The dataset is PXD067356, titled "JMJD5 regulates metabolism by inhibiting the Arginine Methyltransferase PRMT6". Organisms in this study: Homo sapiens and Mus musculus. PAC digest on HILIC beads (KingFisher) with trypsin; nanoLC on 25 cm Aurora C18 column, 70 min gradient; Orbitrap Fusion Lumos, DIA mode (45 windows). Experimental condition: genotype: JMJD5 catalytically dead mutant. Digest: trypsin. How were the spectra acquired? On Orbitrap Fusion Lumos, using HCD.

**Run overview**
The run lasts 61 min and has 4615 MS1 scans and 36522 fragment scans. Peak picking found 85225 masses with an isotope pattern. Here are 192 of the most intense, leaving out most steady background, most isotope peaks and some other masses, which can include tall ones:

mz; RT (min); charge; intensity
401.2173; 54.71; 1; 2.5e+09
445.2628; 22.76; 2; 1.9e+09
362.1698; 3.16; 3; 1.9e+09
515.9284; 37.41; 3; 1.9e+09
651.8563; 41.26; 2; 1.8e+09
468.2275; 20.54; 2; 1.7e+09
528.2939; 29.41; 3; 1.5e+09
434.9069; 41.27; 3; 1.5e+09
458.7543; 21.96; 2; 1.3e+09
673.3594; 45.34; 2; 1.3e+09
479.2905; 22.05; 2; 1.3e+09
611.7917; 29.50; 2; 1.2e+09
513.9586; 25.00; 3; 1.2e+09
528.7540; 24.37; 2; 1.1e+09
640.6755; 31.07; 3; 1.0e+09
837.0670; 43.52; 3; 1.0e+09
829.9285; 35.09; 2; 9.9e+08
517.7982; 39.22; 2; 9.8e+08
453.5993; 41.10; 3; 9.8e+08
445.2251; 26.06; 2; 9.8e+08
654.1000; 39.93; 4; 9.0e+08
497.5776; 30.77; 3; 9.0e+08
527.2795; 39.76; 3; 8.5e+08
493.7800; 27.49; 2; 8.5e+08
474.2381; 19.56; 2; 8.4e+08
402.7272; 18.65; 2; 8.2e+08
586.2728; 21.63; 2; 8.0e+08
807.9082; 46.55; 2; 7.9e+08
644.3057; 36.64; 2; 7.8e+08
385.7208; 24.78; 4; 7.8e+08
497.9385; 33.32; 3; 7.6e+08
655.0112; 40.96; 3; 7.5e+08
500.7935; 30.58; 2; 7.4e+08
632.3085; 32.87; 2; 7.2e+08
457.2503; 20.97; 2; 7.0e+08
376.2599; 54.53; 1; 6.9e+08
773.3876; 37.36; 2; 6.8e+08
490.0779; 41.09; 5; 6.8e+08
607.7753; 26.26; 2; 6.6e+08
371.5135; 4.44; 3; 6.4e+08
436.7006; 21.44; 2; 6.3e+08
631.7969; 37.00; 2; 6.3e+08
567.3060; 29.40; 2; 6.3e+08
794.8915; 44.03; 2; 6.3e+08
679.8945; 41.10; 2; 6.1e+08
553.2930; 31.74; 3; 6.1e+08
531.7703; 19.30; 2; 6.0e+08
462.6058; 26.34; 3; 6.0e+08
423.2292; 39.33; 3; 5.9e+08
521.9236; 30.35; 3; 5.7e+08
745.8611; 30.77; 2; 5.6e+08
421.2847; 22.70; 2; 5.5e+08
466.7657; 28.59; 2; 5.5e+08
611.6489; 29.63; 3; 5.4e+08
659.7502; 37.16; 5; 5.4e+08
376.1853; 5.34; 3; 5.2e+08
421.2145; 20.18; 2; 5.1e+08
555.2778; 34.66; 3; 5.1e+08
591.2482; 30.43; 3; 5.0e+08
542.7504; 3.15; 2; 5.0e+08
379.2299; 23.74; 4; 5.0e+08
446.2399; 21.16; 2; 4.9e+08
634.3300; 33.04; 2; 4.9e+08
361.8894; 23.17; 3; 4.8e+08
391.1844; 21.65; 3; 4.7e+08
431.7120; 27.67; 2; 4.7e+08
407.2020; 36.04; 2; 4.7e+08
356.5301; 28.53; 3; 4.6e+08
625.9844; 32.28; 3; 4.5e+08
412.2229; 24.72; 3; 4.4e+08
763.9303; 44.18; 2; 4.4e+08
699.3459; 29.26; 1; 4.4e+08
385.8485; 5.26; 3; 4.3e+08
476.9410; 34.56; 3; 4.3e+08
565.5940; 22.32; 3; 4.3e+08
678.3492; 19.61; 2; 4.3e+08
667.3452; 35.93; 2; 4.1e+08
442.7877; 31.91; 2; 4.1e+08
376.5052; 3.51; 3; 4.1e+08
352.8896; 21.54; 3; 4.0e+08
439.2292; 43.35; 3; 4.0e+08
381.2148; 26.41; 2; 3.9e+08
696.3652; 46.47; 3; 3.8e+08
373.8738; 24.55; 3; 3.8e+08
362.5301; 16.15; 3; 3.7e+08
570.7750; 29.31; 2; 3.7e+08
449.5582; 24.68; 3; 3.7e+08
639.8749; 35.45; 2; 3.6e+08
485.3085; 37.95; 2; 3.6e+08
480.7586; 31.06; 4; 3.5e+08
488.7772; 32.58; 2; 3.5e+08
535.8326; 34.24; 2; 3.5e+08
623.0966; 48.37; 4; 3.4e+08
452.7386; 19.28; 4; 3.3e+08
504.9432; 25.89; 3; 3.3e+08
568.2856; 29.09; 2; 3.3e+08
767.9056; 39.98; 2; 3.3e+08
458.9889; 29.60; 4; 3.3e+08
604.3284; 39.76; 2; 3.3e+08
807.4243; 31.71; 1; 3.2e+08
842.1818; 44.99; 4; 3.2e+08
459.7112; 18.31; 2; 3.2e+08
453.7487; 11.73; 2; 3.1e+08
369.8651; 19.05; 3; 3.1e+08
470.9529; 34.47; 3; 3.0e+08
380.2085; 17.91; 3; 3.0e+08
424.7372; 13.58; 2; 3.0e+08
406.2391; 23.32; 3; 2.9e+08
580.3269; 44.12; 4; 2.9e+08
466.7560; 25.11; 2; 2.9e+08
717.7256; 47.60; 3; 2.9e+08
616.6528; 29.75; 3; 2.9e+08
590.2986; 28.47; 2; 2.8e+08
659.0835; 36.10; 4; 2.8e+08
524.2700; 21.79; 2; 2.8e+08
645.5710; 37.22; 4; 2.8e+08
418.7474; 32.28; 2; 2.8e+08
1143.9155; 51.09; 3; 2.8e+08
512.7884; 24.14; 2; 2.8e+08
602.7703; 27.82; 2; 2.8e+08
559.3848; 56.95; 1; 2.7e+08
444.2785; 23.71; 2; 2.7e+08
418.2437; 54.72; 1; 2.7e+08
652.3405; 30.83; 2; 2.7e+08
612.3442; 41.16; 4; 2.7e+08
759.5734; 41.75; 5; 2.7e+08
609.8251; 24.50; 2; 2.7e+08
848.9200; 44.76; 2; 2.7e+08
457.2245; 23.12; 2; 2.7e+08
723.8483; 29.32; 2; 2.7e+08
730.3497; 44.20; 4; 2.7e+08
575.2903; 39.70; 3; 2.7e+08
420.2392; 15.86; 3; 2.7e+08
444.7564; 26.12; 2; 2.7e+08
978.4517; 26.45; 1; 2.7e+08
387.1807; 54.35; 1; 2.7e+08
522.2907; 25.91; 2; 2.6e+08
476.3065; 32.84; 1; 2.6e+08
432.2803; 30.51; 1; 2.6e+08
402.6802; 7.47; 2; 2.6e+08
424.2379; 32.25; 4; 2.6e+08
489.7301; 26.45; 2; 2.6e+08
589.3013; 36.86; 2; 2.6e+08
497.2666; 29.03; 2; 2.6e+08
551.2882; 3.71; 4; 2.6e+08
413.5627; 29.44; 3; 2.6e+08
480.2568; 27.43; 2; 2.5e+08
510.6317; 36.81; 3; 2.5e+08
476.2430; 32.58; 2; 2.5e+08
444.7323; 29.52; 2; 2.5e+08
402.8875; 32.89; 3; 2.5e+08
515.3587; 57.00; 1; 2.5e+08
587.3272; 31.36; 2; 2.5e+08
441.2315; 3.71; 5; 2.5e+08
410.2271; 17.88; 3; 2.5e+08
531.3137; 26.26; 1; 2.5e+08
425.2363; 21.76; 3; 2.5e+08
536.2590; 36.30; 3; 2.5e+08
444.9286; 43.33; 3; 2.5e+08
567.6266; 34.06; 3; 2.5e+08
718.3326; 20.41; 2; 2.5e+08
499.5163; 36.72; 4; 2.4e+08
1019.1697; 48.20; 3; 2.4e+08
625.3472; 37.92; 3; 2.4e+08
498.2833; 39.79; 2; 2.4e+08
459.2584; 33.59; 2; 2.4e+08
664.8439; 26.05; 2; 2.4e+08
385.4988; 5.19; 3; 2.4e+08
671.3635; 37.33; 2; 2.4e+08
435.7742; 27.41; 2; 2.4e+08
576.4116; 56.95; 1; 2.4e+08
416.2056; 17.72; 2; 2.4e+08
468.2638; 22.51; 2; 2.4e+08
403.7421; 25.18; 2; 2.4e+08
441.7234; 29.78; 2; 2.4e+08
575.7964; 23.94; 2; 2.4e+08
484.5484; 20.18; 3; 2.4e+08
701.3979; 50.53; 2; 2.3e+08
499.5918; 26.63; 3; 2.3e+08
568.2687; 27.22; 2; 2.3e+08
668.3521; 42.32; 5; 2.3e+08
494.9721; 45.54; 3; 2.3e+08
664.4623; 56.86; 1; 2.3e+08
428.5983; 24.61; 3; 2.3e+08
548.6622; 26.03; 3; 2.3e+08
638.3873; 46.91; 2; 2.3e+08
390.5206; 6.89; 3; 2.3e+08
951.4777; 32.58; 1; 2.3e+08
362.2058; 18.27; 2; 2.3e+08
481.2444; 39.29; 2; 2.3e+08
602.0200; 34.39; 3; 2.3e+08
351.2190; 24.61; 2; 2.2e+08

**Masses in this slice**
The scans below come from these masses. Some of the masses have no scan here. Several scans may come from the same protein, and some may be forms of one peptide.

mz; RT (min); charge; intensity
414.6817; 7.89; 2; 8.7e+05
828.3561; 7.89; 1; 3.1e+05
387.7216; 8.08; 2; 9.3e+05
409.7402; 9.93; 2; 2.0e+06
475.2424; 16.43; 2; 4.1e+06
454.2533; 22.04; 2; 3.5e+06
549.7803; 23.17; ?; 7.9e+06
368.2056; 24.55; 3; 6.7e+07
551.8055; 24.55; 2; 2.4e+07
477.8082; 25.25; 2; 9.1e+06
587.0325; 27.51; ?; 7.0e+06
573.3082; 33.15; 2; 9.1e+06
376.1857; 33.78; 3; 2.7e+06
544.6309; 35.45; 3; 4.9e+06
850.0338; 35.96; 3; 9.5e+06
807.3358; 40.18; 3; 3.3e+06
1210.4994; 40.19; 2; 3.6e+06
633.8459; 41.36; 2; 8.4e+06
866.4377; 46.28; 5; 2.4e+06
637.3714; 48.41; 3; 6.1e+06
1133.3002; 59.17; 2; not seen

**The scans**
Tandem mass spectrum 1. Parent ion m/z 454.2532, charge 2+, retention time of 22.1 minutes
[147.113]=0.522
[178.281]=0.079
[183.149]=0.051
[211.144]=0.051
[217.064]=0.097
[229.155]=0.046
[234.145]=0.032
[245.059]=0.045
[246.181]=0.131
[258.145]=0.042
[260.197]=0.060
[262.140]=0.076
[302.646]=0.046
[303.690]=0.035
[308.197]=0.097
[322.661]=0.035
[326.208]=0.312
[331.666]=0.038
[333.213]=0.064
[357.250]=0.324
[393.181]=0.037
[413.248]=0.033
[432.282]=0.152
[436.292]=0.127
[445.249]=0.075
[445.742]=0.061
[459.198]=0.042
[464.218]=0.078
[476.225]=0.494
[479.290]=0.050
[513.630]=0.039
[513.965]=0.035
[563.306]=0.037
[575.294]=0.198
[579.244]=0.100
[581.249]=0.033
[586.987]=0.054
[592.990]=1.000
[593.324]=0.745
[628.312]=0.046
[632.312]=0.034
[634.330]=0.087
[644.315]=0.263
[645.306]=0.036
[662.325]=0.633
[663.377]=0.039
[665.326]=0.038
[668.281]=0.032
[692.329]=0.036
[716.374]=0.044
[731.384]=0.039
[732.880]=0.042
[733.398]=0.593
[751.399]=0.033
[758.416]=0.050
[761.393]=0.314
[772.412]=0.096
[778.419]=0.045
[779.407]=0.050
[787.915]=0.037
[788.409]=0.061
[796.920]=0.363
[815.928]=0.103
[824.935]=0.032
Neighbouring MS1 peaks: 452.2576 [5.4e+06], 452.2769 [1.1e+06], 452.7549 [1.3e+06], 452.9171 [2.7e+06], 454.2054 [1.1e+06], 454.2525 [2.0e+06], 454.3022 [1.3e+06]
What it could be:
1. RFGDVSVK - high, 99%
Explained peaks:
- 147.113: y1
- 246.181: y2
- 333.213: y3
- 432.282: y4
- 751.399: y7
- 476.225: b4
- 575.294: b5
- 662.325: b6
- 331.666: b6++
- 761.393: b7
- 229.155: y2-NH3
- 459.198: b4-NH3
- 644.315: b6-H2O
- 322.661: b6-H2O++
- 634.330: a6
- 733.398: a7
- 445.249: p-H2O++
- 445.742: p-NH3++

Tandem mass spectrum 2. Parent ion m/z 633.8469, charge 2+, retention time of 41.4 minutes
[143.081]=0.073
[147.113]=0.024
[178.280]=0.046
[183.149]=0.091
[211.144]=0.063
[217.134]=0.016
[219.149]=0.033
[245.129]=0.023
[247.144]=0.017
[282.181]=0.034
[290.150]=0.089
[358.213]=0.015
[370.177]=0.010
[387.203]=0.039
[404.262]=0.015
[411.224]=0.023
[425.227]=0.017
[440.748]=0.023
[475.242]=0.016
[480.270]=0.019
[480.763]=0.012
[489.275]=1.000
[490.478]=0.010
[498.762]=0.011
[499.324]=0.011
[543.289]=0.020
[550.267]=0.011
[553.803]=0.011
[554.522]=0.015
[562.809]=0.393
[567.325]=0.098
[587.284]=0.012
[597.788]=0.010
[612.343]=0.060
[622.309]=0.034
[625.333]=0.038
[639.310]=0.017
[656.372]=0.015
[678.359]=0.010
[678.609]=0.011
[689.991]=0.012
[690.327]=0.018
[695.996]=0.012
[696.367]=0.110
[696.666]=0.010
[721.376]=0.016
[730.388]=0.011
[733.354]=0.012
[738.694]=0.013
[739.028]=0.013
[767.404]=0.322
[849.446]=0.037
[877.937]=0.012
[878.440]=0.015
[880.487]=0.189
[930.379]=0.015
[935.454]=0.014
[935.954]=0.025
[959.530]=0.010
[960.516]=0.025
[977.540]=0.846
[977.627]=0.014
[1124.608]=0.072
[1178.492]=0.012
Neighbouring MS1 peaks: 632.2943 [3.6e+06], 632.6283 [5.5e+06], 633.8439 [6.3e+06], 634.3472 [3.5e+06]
What it could be: unassigned

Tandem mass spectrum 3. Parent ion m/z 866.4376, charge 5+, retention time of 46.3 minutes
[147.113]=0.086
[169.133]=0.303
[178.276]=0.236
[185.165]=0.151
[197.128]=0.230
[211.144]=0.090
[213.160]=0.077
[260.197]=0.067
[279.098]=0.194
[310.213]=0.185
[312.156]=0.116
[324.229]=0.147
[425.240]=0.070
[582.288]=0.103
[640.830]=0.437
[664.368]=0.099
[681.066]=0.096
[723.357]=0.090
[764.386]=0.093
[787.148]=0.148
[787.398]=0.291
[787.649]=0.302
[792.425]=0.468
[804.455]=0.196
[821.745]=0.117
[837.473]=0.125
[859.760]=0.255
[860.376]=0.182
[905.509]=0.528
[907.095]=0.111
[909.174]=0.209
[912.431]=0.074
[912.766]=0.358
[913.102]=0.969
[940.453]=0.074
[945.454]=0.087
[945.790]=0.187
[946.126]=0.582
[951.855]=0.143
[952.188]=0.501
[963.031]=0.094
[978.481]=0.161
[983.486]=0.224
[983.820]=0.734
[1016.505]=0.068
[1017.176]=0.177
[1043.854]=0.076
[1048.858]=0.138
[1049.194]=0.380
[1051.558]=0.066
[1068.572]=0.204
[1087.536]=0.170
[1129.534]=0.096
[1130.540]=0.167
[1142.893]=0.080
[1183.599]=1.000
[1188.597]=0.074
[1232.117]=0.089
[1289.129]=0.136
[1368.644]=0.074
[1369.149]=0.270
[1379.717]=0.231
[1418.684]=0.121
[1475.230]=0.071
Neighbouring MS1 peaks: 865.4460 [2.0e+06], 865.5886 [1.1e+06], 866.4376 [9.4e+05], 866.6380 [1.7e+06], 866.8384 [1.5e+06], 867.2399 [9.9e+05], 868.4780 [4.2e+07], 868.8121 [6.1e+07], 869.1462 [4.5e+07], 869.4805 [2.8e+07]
What it could be:
1. LPIPDQQLYDPVLVC[Carbamidomethyl]NSC[Carbamidomethyl]YEHIQVSRARELMSQQLK - fairly high, 85%
Explained peaks:
- 147.113: y1
- 260.197: y2
- 1188.597: y19++
- 1232.117: y20++
- 821.745: y20+++
- 1289.129: y21++
- 859.760: y21+++
- 1369.149: y22++
- 913.102: y22+++
- 1418.684: y23++
- 946.126: y23+++
- 1475.230: y24++
- 983.820: y24+++
- 1049.194: y26+++
- 1087.536: y27+++
- 211.144: b2
- 324.229: b3
- 664.368: b6
- 792.425: b7
- 905.509: b8
- 1068.572: b9
- 1183.599: b10
- 1379.717: b12
- 169.133: PV-CO internal
- 185.165: VL-CO internal
- 197.128: PV internal
- 213.160: VL internal
- 279.098: YD internal
- 310.213: PVL internal
- 312.156: DPV internal
- 425.240: DPVL internal
- 582.288: PDQQL internal

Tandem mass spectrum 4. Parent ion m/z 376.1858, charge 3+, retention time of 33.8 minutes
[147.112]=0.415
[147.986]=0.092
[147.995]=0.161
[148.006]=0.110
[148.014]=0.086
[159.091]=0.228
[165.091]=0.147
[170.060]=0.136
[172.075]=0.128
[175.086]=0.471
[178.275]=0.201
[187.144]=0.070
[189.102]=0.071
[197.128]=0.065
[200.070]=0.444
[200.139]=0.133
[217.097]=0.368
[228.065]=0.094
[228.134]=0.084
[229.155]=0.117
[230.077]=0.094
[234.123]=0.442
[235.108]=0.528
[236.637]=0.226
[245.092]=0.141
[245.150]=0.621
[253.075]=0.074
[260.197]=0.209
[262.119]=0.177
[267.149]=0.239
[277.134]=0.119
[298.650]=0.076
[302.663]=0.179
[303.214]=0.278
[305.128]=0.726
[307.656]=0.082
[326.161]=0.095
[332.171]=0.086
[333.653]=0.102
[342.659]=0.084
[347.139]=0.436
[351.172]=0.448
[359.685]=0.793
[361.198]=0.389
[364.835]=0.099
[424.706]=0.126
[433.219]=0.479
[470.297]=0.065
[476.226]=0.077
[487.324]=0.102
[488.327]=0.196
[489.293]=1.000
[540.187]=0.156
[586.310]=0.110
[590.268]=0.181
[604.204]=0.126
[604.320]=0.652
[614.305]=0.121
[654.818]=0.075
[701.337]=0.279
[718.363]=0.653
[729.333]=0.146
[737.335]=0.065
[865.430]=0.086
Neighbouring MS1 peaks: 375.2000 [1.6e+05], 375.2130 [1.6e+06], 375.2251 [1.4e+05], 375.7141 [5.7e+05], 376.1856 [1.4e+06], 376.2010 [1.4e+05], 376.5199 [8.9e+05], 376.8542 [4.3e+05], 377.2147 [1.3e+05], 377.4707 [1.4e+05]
What it could be:
1. NFFNDWRK - high, 99%
Explained peaks:
- 147.112: y1
- 303.214: y2
- 489.293: y3
- 245.150: y3++
- 604.320: y4
- 302.663: y4++
- 718.363: y5
- 359.685: y5++
- 865.430: y6
- 433.219: y6++
- 262.119: b2
- 236.637: y3-NH3++
- 586.310: y4-H2O
- 701.337: y5-NH3
- 351.172: y5-NH3++
- 424.706: y6-NH3++
- 245.092: b2-NH3
- 234.123: a2
- 230.077: ND internal
- 159.091: Imm-W

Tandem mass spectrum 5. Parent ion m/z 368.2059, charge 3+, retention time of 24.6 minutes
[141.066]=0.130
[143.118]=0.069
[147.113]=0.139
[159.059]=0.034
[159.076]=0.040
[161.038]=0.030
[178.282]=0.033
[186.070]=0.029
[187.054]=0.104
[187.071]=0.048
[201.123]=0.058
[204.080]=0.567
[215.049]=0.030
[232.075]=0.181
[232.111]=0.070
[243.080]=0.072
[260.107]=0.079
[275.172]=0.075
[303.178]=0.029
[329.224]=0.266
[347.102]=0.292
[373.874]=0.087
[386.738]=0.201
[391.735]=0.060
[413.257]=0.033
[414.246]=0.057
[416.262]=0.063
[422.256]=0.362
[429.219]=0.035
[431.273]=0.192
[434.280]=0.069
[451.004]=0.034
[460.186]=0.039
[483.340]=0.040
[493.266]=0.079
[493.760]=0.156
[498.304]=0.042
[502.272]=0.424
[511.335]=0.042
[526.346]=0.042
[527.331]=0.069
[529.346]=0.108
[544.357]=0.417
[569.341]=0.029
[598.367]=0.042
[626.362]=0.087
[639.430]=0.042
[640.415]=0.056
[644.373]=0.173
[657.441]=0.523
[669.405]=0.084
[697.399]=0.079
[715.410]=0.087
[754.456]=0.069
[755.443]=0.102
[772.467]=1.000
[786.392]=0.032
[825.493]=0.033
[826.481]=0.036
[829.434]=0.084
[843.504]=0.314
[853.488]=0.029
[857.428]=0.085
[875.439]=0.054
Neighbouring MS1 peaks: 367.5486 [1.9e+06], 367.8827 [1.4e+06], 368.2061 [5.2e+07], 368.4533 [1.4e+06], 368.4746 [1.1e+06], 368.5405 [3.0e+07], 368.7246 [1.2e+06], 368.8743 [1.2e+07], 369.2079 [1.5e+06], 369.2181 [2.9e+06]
What it could be:
1. VC[Carbamidomethyl]ADLIRGAK - high, 99%
Explained peaks:
- 147.113: y1
- 275.172: y3
- 431.273: y4
- 544.357: y5
- 657.441: y6
- 329.224: y6++
- 772.467: y7
- 386.738: y7++
- 843.504: y8
- 422.256: y8++
- 502.272: y9++
- 260.107: b2
- 201.123: y2-NH3
- 414.246: y4-NH3
- 527.331: y5-NH3
- 640.415: y6-NH3
- 754.456: y7-H2O
- 755.443: y7-NH3
- 825.493: y8-H2O
- 826.481: y8-NH3
- 493.266: y9-H2O++
- 493.760: y9-NH3++
- 232.111: a2
- 159.076: AD-CO internal
- 187.071: AD internal
- 204.080: C[Carbamidomethyl]A-CO internal
- 232.075: C[Carbamidomethyl]A internal
- 347.102: C[Carbamidomethyl]AD internal
- 460.186: C[Carbamidomethyl]ADL internal
- 498.304: DLIR internal

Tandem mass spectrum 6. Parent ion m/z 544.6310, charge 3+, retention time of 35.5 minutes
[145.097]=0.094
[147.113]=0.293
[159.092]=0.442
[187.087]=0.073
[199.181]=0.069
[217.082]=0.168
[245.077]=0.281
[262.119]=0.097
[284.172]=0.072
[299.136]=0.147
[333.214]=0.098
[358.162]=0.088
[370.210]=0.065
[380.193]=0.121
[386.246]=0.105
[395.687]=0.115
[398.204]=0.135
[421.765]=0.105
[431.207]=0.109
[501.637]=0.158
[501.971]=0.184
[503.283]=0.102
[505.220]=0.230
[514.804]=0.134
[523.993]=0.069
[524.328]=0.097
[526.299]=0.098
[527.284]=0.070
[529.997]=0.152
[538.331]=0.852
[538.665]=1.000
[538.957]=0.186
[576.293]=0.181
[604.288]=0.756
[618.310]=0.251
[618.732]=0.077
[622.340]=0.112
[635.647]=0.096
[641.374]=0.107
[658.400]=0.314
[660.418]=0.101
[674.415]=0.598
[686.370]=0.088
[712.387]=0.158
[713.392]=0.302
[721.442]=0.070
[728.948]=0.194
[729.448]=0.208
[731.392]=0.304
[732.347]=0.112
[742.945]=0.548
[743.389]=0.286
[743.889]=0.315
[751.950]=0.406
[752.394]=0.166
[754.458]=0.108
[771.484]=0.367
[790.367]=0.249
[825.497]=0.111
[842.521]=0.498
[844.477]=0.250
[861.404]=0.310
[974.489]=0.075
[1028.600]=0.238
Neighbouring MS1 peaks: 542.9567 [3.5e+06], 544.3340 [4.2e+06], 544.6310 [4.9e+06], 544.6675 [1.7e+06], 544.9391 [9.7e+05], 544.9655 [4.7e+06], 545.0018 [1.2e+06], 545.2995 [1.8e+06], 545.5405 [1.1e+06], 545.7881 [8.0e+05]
What it could be:
1. RTC[Carbamidomethyl]SVWALLRAGNK - high, 99%
Explained peaks:
- 147.113: y1
- 658.400: y6
- 771.484: y7
- 386.246: y7++
- 842.521: y8
- 421.765: y8++
- 1028.600: y9
- 514.804: y9++
- 505.220: b4
- 604.288: b5
- 790.367: b6
- 395.687: b6++
- 861.404: b7
- 431.207: b7++
- 974.489: b8
- 622.340: b10++
- 686.370: b12++
- 743.389: b13++
- 641.374: y6-NH3
- 754.458: y7-NH3
- 825.497: y8-NH3
- 576.293: a5
- 538.957: p-NH3+++
- 159.092: Imm-W
- 743.889: b13++ isotope

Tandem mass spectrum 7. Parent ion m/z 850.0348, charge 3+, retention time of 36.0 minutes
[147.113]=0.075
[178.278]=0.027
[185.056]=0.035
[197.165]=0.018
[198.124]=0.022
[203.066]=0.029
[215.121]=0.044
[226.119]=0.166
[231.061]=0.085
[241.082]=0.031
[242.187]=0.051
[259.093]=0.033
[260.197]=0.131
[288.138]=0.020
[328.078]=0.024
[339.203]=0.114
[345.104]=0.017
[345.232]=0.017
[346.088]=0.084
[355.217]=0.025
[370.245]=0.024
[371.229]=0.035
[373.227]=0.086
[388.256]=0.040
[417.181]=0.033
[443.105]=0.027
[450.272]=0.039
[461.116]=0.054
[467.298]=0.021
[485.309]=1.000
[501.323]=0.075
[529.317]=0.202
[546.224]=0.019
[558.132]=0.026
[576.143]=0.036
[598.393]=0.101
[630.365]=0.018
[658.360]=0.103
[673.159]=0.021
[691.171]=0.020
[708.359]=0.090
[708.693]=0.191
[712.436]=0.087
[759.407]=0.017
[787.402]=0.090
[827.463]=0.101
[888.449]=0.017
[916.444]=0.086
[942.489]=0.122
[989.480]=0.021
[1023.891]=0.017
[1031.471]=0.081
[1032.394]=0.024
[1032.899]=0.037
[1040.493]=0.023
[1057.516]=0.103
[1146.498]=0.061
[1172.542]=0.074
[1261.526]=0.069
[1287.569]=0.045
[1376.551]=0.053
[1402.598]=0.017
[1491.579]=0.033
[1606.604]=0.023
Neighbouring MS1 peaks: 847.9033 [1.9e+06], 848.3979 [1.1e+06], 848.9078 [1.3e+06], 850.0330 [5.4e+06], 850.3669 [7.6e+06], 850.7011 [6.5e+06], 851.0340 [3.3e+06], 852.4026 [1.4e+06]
What it could be:
1. KIMGVEEEDDDDDDDDNLPQLK - high, 99%
Explained peaks:
- 147.113: y1
- 260.197: y2
- 388.256: y3
- 485.309: y4
- 598.393: y5
- 712.436: y6
- 827.463: y7
- 942.489: y8
- 1057.516: y9
- 1172.542: y10
- 1287.569: y11
- 1402.598: y12
- 242.187: b2
- 373.227: b3
- 529.317: b5
- 658.360: b6
- 787.402: b7
- 916.444: b8
- 1031.471: b9
- 1146.498: b10
- 1261.526: b11
- 1376.551: b12
- 1491.579: b13
- 1606.604: b14
- 1032.394: b18++
- 370.245: y3-H2O
- 371.229: y3-NH3
- 467.298: y4-H2O
- 1040.493: y9-NH3
- 355.217: b3-H2O
- 1023.891: b18-NH3++
- 345.232: a3
- 501.323: a5
- 630.365: a6
- 759.407: a7
- 888.449: a8
- 198.124: PQ-CO internal
- 203.066: DD-CO internal
- 226.119: PQ internal
- 231.061: DD internal
- 241.082: EE-H2O internal
- 259.093: EE internal
- 288.138: MGV internal
- 339.203: LPQ internal
- 345.104: DDN internal
- 346.088: DDD internal
- 417.181: MGVE internal
- 461.116: DDDD internal
- 1032.899: b18++ isotope

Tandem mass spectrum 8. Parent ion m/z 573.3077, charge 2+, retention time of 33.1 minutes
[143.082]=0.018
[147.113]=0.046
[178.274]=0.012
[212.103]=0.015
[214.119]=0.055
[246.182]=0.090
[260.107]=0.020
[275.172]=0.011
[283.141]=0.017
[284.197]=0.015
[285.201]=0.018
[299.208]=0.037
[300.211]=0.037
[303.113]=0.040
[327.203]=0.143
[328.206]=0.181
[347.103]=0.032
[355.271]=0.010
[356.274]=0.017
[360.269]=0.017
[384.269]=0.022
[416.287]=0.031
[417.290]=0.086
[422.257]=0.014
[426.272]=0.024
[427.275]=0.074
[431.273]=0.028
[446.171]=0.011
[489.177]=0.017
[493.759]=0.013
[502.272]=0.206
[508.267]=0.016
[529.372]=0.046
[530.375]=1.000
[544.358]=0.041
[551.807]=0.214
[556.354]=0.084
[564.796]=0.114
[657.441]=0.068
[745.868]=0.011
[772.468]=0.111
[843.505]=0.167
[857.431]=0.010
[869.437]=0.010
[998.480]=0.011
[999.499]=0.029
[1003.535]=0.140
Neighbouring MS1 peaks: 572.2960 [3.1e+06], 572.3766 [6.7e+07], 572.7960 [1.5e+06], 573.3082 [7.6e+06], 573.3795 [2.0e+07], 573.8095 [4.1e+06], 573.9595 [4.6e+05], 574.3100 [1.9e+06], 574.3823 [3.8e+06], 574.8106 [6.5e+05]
Against scan 5, the neutral mass is about 43.00 Da heavier. The peaks in common include that scan's y3, y4, y5, y6, y7, y8, y8++ and y9++. Shifted by that mass: that scan's b2 to 303.113.
What it could be:
1. [Carbamyl]-VC[Carbamidomethyl]ADLIRGAK - fairly high, 85%
Explained peaks:
- 147.113: y1
- 275.172: y3
- 431.273: y4
- 544.358: y5
- 657.441: y6
- 772.468: y7
- 843.505: y8
- 422.257: y8++
- 1003.535: y9
- 502.272: y9++
- 143.082: b1
- 303.113: b2
- 489.177: b4
- 999.499: b9
- 493.759: y9-NH3++
- 564.796: p-NH3++
- 347.103: C[Carbamidomethyl]AD internal

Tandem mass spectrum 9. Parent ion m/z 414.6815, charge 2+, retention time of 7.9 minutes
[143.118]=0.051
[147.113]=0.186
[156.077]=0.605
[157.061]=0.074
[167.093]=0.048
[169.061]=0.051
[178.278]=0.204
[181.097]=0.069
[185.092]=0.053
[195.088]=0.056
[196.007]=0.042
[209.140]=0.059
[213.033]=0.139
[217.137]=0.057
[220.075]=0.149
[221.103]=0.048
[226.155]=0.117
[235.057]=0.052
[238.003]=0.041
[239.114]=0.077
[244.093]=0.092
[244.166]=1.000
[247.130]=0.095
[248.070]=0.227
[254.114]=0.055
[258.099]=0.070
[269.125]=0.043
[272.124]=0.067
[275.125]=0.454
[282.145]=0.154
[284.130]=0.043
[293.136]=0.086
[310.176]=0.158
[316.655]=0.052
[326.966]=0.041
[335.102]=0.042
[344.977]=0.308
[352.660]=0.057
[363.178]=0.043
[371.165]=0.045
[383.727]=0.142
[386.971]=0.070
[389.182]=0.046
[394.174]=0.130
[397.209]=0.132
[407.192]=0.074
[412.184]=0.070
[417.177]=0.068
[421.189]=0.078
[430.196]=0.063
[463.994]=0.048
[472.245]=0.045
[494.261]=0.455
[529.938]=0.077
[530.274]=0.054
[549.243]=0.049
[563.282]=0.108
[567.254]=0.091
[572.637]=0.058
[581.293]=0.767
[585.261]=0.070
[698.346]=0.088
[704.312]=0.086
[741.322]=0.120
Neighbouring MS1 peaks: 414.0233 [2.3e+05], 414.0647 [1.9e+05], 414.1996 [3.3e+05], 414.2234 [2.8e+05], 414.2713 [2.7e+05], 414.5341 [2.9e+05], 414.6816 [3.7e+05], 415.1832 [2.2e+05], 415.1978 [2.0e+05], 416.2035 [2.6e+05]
What it could be:
1. SC[Carbamidomethyl]SPSYK - high, 99%
Explained peaks:
- 147.113: y1
- 310.176: y2
- 397.209: y3
- 494.261: y4
- 581.293: y5
- 741.322: y6
- 371.165: y6++
- 248.070: b2
- 335.102: b3
- 563.282: y5-H2O
- 282.145: y5-H2O++
- 220.075: a2
- 254.114: SPS-H2O internal
- 272.124: SPS internal

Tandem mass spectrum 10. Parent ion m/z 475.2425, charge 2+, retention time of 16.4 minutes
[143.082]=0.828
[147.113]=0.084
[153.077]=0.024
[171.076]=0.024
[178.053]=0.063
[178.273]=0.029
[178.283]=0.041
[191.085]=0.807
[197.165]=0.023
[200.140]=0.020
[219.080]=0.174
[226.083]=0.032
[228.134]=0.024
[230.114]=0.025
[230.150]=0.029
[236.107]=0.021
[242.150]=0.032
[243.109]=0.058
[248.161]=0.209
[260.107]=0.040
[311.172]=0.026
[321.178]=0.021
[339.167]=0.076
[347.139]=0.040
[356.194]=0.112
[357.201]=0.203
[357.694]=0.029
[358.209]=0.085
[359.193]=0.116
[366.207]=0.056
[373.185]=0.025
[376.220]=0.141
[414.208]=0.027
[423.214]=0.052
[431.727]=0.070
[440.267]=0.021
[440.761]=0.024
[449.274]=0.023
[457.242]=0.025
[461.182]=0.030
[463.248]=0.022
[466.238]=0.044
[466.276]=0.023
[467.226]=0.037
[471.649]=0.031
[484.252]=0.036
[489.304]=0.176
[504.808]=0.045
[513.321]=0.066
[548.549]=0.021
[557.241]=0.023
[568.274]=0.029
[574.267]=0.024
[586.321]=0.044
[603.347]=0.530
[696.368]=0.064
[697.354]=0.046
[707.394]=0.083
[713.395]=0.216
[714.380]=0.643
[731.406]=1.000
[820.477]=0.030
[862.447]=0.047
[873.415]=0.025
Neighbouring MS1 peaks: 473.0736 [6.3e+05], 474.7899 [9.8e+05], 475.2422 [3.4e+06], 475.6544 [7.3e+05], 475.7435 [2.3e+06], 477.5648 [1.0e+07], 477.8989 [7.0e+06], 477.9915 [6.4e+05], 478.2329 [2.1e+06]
What it could be:
1. SMQNLQTK - high, 99%
Explained peaks:
- 147.113: y1
- 248.161: y2
- 376.220: y3
- 489.304: y4
- 603.347: y5
- 731.406: y6
- 366.207: y6++
- 862.447: y7
- 431.727: y7++
- 219.080: b2
- 347.139: b3
- 461.182: b4
- 574.267: b5
- 230.150: y2-H2O
- 358.209: y3-H2O
- 359.193: y3-NH3
- 586.321: y5-NH3
- 713.395: y6-H2O
- 714.380: y6-NH3
- 357.201: y6-H2O++
- 357.694: y6-NH3++
- 423.214: y7-NH3++
- 557.241: b5-NH3
- 191.085: a2
- 466.238: p-H2O++
- 200.140: NL-CO internal
- 228.134: NL internal
- 230.114: QT internal
- 242.150: LQ internal
- 243.109: QN internal
- 260.107: MQ internal
- 356.194: QNL internal
- 457.242: NLQT internal
- 484.252: QNLQ internal

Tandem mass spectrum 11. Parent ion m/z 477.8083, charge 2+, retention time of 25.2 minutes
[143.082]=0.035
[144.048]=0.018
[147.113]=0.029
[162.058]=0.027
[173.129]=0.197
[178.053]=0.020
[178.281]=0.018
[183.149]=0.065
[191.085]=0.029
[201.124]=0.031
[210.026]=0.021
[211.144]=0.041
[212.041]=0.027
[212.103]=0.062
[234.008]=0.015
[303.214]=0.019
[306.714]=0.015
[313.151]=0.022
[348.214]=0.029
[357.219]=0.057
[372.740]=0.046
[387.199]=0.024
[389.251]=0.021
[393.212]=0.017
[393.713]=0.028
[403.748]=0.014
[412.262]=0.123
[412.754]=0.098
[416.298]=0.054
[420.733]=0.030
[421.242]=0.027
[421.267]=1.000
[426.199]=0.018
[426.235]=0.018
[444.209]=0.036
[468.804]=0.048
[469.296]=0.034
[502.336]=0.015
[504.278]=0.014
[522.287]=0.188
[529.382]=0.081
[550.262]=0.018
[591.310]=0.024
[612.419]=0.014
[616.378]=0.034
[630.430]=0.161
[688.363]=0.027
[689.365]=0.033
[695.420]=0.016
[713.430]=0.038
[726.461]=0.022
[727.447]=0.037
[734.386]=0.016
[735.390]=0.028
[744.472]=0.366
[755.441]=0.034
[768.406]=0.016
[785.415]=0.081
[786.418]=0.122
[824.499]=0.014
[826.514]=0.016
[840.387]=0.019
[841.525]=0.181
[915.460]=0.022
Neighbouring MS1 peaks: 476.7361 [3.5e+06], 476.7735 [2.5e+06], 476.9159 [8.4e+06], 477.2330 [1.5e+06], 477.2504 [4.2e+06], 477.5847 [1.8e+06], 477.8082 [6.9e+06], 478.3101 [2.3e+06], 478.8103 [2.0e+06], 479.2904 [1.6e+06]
What it could be:
1. LPNTLLRK - high, 99%
Explained peaks:
- 147.113: y1
- 303.214: y2
- 416.298: y3
- 529.382: y4
- 630.430: y5
- 744.472: y6
- 372.740: y6++
- 841.525: y7
- 421.267: y7++
- 211.144: b2
- 426.235: b4
- 612.419: y5-H2O
- 306.714: y5-H2O++
- 726.461: y6-H2O
- 727.447: y6-NH3
- 824.499: y7-NH3
- 412.262: y7-H2O++
- 412.754: y7-NH3++
- 522.287: b5-NH3
- 183.149: a2
- 468.804: p-H2O++
- 469.296: p-NH3++
- 212.103: PN internal
- 313.151: PNT internal
- 695.420: PNTLLR internal
Looks chimeric with: SLDAKEPPSDLTR, charge 3, m/z 476.92; its peaks: b2 201.124, y3 389.251, y4 504.278, y5 591.310, y6 688.363, y7 785.415

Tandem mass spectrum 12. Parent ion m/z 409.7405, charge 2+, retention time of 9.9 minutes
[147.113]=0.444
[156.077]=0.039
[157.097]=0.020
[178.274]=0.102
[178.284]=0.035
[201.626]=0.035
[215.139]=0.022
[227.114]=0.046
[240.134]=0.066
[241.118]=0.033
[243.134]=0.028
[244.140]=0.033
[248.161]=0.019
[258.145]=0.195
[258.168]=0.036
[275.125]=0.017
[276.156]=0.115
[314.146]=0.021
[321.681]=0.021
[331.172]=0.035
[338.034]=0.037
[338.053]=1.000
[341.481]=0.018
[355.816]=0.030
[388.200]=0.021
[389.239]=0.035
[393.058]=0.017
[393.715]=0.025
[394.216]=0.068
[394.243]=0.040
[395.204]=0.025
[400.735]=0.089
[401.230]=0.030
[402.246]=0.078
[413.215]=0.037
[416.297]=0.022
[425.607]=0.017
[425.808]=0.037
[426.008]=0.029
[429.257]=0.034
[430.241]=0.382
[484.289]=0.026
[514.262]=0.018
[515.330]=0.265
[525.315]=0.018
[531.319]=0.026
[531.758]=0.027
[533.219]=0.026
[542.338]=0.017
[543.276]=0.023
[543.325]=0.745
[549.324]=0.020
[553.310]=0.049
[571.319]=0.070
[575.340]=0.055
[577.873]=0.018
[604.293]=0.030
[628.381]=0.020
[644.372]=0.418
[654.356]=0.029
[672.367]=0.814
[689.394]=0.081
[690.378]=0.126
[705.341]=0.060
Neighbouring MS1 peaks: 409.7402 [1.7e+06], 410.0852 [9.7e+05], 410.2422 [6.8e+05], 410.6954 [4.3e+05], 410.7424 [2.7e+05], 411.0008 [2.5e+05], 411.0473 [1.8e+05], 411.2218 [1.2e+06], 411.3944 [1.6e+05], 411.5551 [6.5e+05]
What it could be:
1. SRSVLEK - high, 98%
Explained peaks:
- 147.113: y1
- 276.156: y2
- 389.239: y3
- 575.340: y5
- 244.140: b2
- 331.172: b3
- 430.241: b4
- 543.325: b5
- 672.367: b6
- 258.145: y2-H2O
- 227.114: b2-NH3
- 314.146: b3-NH3
- 413.215: b4-NH3
- 525.315: b5-H2O
- 654.356: b6-H2O
- 402.246: a4
- 515.330: a5
- 644.372: a6
- 400.735: p-H2O++
- 401.230: p-NH3++
- 215.139: LE-CO internal
- 243.134: LE internal

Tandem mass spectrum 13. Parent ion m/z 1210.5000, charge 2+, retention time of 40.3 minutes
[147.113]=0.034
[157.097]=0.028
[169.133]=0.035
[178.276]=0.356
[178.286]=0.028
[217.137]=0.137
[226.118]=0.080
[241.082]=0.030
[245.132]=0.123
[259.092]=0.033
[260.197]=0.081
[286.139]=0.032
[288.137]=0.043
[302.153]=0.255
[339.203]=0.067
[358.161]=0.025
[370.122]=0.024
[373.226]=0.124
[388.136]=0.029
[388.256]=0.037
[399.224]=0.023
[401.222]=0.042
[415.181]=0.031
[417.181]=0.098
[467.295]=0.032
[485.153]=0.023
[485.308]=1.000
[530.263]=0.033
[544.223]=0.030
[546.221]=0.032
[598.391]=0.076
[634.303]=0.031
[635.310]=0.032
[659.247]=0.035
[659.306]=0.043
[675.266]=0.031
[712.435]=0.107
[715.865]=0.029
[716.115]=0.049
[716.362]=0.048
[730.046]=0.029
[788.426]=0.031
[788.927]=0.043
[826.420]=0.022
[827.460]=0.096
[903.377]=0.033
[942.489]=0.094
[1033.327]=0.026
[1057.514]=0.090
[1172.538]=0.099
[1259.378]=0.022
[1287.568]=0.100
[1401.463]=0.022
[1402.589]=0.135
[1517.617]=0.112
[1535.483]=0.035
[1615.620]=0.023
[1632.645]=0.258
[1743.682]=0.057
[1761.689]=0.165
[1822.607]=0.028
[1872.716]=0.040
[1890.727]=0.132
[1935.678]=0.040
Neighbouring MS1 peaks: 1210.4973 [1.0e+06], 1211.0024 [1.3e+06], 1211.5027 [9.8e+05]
Relative to scan 7, the neutral mass is about 128.10 Da lighter. The peaks in common include scan 7's y5, y6, y7, y8, y9, y10, y11 and y12. Shifted by that mass: that scan's b3 to 245.132 (b2 here), b5 to 401.222 (b4 here), b6 to 530.263 (b5 here), b7 to 659.306 (b6 here), b9 to 903.377 (b8 here).
What it could be:
1. IMGVEEEDDDDDDDDNLPQLK - high, 99%
Explained peaks:
- 147.113: y1
- 260.197: y2
- 388.256: y3
- 485.308: y4
- 598.391: y5
- 712.435: y6
- 827.460: y7
- 942.489: y8
- 1057.514: y9
- 1172.538: y10
- 1287.568: y11
- 1402.589: y12
- 1517.617: y13
- 1632.645: y14
- 1761.689: y15
- 1890.727: y16
- 245.132: b2
- 302.153: b3
- 401.222: b4
- 530.263: b5
- 659.306: b6
- 903.377: b8
- 1822.607: b16
- 1935.678: b17
- 467.295: y4-H2O
- 1615.620: y14-NH3
- 1743.682: y15-H2O
- 1872.716: y16-H2O
- 217.137: a2
- 373.226: a4
- 157.097: GV internal
- 226.118: PQ internal
- 241.082: EE-H2O internal
- 259.092: EE internal
- 286.139: GVE internal
- 288.137: MGV internal
- 339.203: LPQ internal
- 358.161: VEE internal
- 370.122: EEE-H2O internal
- 388.136: EEE internal
- 415.181: GVEE internal
- 417.181: MGVE internal

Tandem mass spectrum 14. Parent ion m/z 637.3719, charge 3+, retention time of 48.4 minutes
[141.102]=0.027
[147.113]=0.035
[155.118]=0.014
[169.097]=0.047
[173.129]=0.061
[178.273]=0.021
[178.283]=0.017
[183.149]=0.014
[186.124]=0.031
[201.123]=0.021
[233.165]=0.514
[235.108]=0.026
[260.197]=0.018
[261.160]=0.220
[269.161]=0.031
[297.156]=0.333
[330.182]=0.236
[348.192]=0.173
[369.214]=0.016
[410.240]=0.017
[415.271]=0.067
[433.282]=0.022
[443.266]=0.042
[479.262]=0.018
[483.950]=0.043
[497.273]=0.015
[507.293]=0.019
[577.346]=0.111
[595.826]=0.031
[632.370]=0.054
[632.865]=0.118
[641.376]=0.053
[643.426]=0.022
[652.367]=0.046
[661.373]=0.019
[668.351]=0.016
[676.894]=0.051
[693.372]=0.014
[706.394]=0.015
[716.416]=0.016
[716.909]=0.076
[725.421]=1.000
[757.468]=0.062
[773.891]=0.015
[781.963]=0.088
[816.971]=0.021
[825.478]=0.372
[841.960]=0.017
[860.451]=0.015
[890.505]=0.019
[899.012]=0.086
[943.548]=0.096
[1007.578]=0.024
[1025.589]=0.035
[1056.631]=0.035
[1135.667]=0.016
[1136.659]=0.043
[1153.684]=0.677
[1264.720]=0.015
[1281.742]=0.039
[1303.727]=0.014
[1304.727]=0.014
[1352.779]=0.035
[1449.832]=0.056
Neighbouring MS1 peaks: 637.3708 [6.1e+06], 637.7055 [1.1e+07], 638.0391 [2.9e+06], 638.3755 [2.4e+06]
What it could be:
1. LFSLPAQPLWNNRLLK - high, 99%
Explained peaks:
- 147.113: y1
- 260.197: y2
- 643.426: y5
- 757.468: y6
- 943.548: y7
- 1056.631: y8
- 1153.684: y9
- 577.346: y9++
- 1281.742: y10
- 641.376: y10++
- 1352.779: y11
- 676.894: y11++
- 1449.832: y12
- 725.421: y12++
- 781.963: y13++
- 825.478: y14++
- 899.012: y15++
- 261.160: b2
- 348.192: b3
- 1136.659: y9-NH3
- 1264.720: y10-NH3
- 632.865: y10-NH3++
- 716.909: y12-NH3++
- 816.971: y14-NH3++
- 890.505: y15-NH3++
- 330.182: b3-H2O
- 443.266: b4-H2O
- 233.165: a2
- 141.102: PA-CO internal
- 169.097: PA internal
- 173.129: SL-CO internal
- 201.123: SL internal
- 235.108: FS internal
- 297.156: PAQ internal
- 369.214: SLPA internal
- 410.240: LPAQ internal
- 507.293: PAQPL internal
- 693.372: PAQPLW internal

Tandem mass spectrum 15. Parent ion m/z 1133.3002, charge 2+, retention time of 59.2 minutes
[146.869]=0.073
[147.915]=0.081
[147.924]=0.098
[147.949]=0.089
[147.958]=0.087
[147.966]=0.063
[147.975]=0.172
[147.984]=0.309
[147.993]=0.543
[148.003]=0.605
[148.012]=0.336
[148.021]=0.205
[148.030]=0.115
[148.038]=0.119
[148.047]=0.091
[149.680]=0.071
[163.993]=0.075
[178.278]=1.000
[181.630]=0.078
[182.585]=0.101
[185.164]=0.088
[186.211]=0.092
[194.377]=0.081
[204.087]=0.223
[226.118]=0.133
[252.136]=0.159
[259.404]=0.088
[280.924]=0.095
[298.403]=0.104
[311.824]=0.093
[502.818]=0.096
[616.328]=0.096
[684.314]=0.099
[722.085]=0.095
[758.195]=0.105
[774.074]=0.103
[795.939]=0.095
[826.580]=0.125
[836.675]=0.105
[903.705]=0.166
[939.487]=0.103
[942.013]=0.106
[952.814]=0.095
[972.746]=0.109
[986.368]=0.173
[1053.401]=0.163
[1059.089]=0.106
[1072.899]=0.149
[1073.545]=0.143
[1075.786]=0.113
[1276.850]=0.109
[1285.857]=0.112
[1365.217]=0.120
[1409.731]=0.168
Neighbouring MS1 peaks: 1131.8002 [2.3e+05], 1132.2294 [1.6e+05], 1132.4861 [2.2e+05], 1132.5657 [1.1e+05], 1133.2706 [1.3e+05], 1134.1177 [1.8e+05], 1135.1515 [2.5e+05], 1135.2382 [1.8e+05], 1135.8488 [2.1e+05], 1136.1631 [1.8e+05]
What it could be: unassigned

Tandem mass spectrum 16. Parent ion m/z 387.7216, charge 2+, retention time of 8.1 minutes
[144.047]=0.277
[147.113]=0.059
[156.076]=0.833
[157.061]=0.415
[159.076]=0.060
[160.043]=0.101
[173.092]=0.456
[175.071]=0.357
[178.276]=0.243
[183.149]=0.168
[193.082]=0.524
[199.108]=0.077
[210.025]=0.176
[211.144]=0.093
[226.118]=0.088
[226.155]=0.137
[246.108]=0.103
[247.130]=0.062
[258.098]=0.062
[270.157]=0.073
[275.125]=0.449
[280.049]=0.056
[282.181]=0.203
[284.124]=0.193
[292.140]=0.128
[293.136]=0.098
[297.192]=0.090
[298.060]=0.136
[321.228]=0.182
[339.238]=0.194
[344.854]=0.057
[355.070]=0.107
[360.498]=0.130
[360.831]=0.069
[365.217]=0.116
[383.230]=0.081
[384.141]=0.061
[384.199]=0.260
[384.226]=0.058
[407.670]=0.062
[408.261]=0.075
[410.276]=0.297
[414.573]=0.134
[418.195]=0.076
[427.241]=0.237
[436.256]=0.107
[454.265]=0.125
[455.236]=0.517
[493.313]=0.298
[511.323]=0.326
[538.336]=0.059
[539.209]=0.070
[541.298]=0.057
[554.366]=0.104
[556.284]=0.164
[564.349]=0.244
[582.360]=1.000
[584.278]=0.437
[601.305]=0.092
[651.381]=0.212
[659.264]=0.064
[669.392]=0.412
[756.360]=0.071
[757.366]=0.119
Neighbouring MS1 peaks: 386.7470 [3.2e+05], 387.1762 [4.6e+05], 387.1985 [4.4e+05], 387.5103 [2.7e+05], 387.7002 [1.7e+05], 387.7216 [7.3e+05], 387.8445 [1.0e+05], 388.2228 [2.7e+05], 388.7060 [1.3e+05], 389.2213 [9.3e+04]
What it could be:
1. KPIATASS - high, 99%
Explained peaks:
- 193.082: y2
- 226.155: b2
- 339.238: b3
- 410.276: b4
- 511.323: b5
- 582.360: b6
- 669.392: b7
- 175.071: y2-H2O
- 246.108: y3-H2O
- 418.195: y5-H2O
- 321.228: b3-H2O
- 493.313: b5-H2O
- 564.349: b6-H2O
- 651.381: b7-H2O
- 554.366: a6
- 282.181: PIA internal
- 383.230: PIAT internal
- 454.265: PIATA internal
- 541.298: PIATAS internal

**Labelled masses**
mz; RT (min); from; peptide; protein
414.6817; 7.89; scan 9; SC[Carbamidomethyl]SPSYK; MTMR4
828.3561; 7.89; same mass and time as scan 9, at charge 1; SC[Carbamidomethyl]SPSYK; MTMR4
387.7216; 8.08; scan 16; KPIATASS; MTMR4
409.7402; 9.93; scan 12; SRSVLEK; TOP1MT
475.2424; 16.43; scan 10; SMQNLQTK; TOP1MT
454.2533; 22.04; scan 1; RFGDVSVK; RBM15
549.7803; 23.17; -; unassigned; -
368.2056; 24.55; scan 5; VC[Carbamidomethyl]ADLIRGAK; RPS20
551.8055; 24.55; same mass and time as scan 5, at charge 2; VC[Carbamidomethyl]ADLIRGAK; RPS20
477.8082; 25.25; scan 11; LPNTLLRK; ANKRD40 (or a close relative)
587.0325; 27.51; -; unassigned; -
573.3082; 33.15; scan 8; [Carbamyl]-VC[Carbamidomethyl]ADLIRGAK; RPS20
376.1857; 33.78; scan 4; NFFNDWRK; TOP1MT
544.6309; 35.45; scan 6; RTC[Carbamidomethyl]SVWALLRAGNK; MTMR4
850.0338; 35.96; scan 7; KIMGVEEEDDDDDDDDNLPQLK; ANKRD40
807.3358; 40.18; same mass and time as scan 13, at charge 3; IMGVEEEDDDDDDDDNLPQLK; ANKRD40
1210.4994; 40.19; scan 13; IMGVEEEDDDDDDDDNLPQLK; ANKRD40
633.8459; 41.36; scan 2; unassigned; -
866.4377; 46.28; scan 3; LPIPDQQLYDPVLVC[Carbamidomethyl]NSC[Carbamidomethyl]YEHIQVSRARELMSQQLK; MTMR4
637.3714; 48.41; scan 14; LFSLPAQPLWNNRLLK; RAD21
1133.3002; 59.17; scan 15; unassigned; -

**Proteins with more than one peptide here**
- Scans 3, 6, 9 and 16: 4 peptides of Phosphatidylinositol-3,5-bisphosphate 3-phosphatase MTMR4 (MTMR4, Q9NYA4). These scans cover residues 526-539, 697-703 and 1152-1195 of its 1195 residues.
- Scans 4, 10 and 12: 3 peptides of DNA topoisomerase I, mitochondrial (TOP1MT, Q969P6). These scans cover residues 113-120, 479-486 and 516-522 of its 601 residues.
- Scans 7, 11 and 13: 3 peptides of Ankyrin repeat domain-containing protein 40 (ANKRD40, Q6AI12). These scans cover residues 91-112 and 313-320 of its 368 residues. 1 of the peptides could also come from a close relative.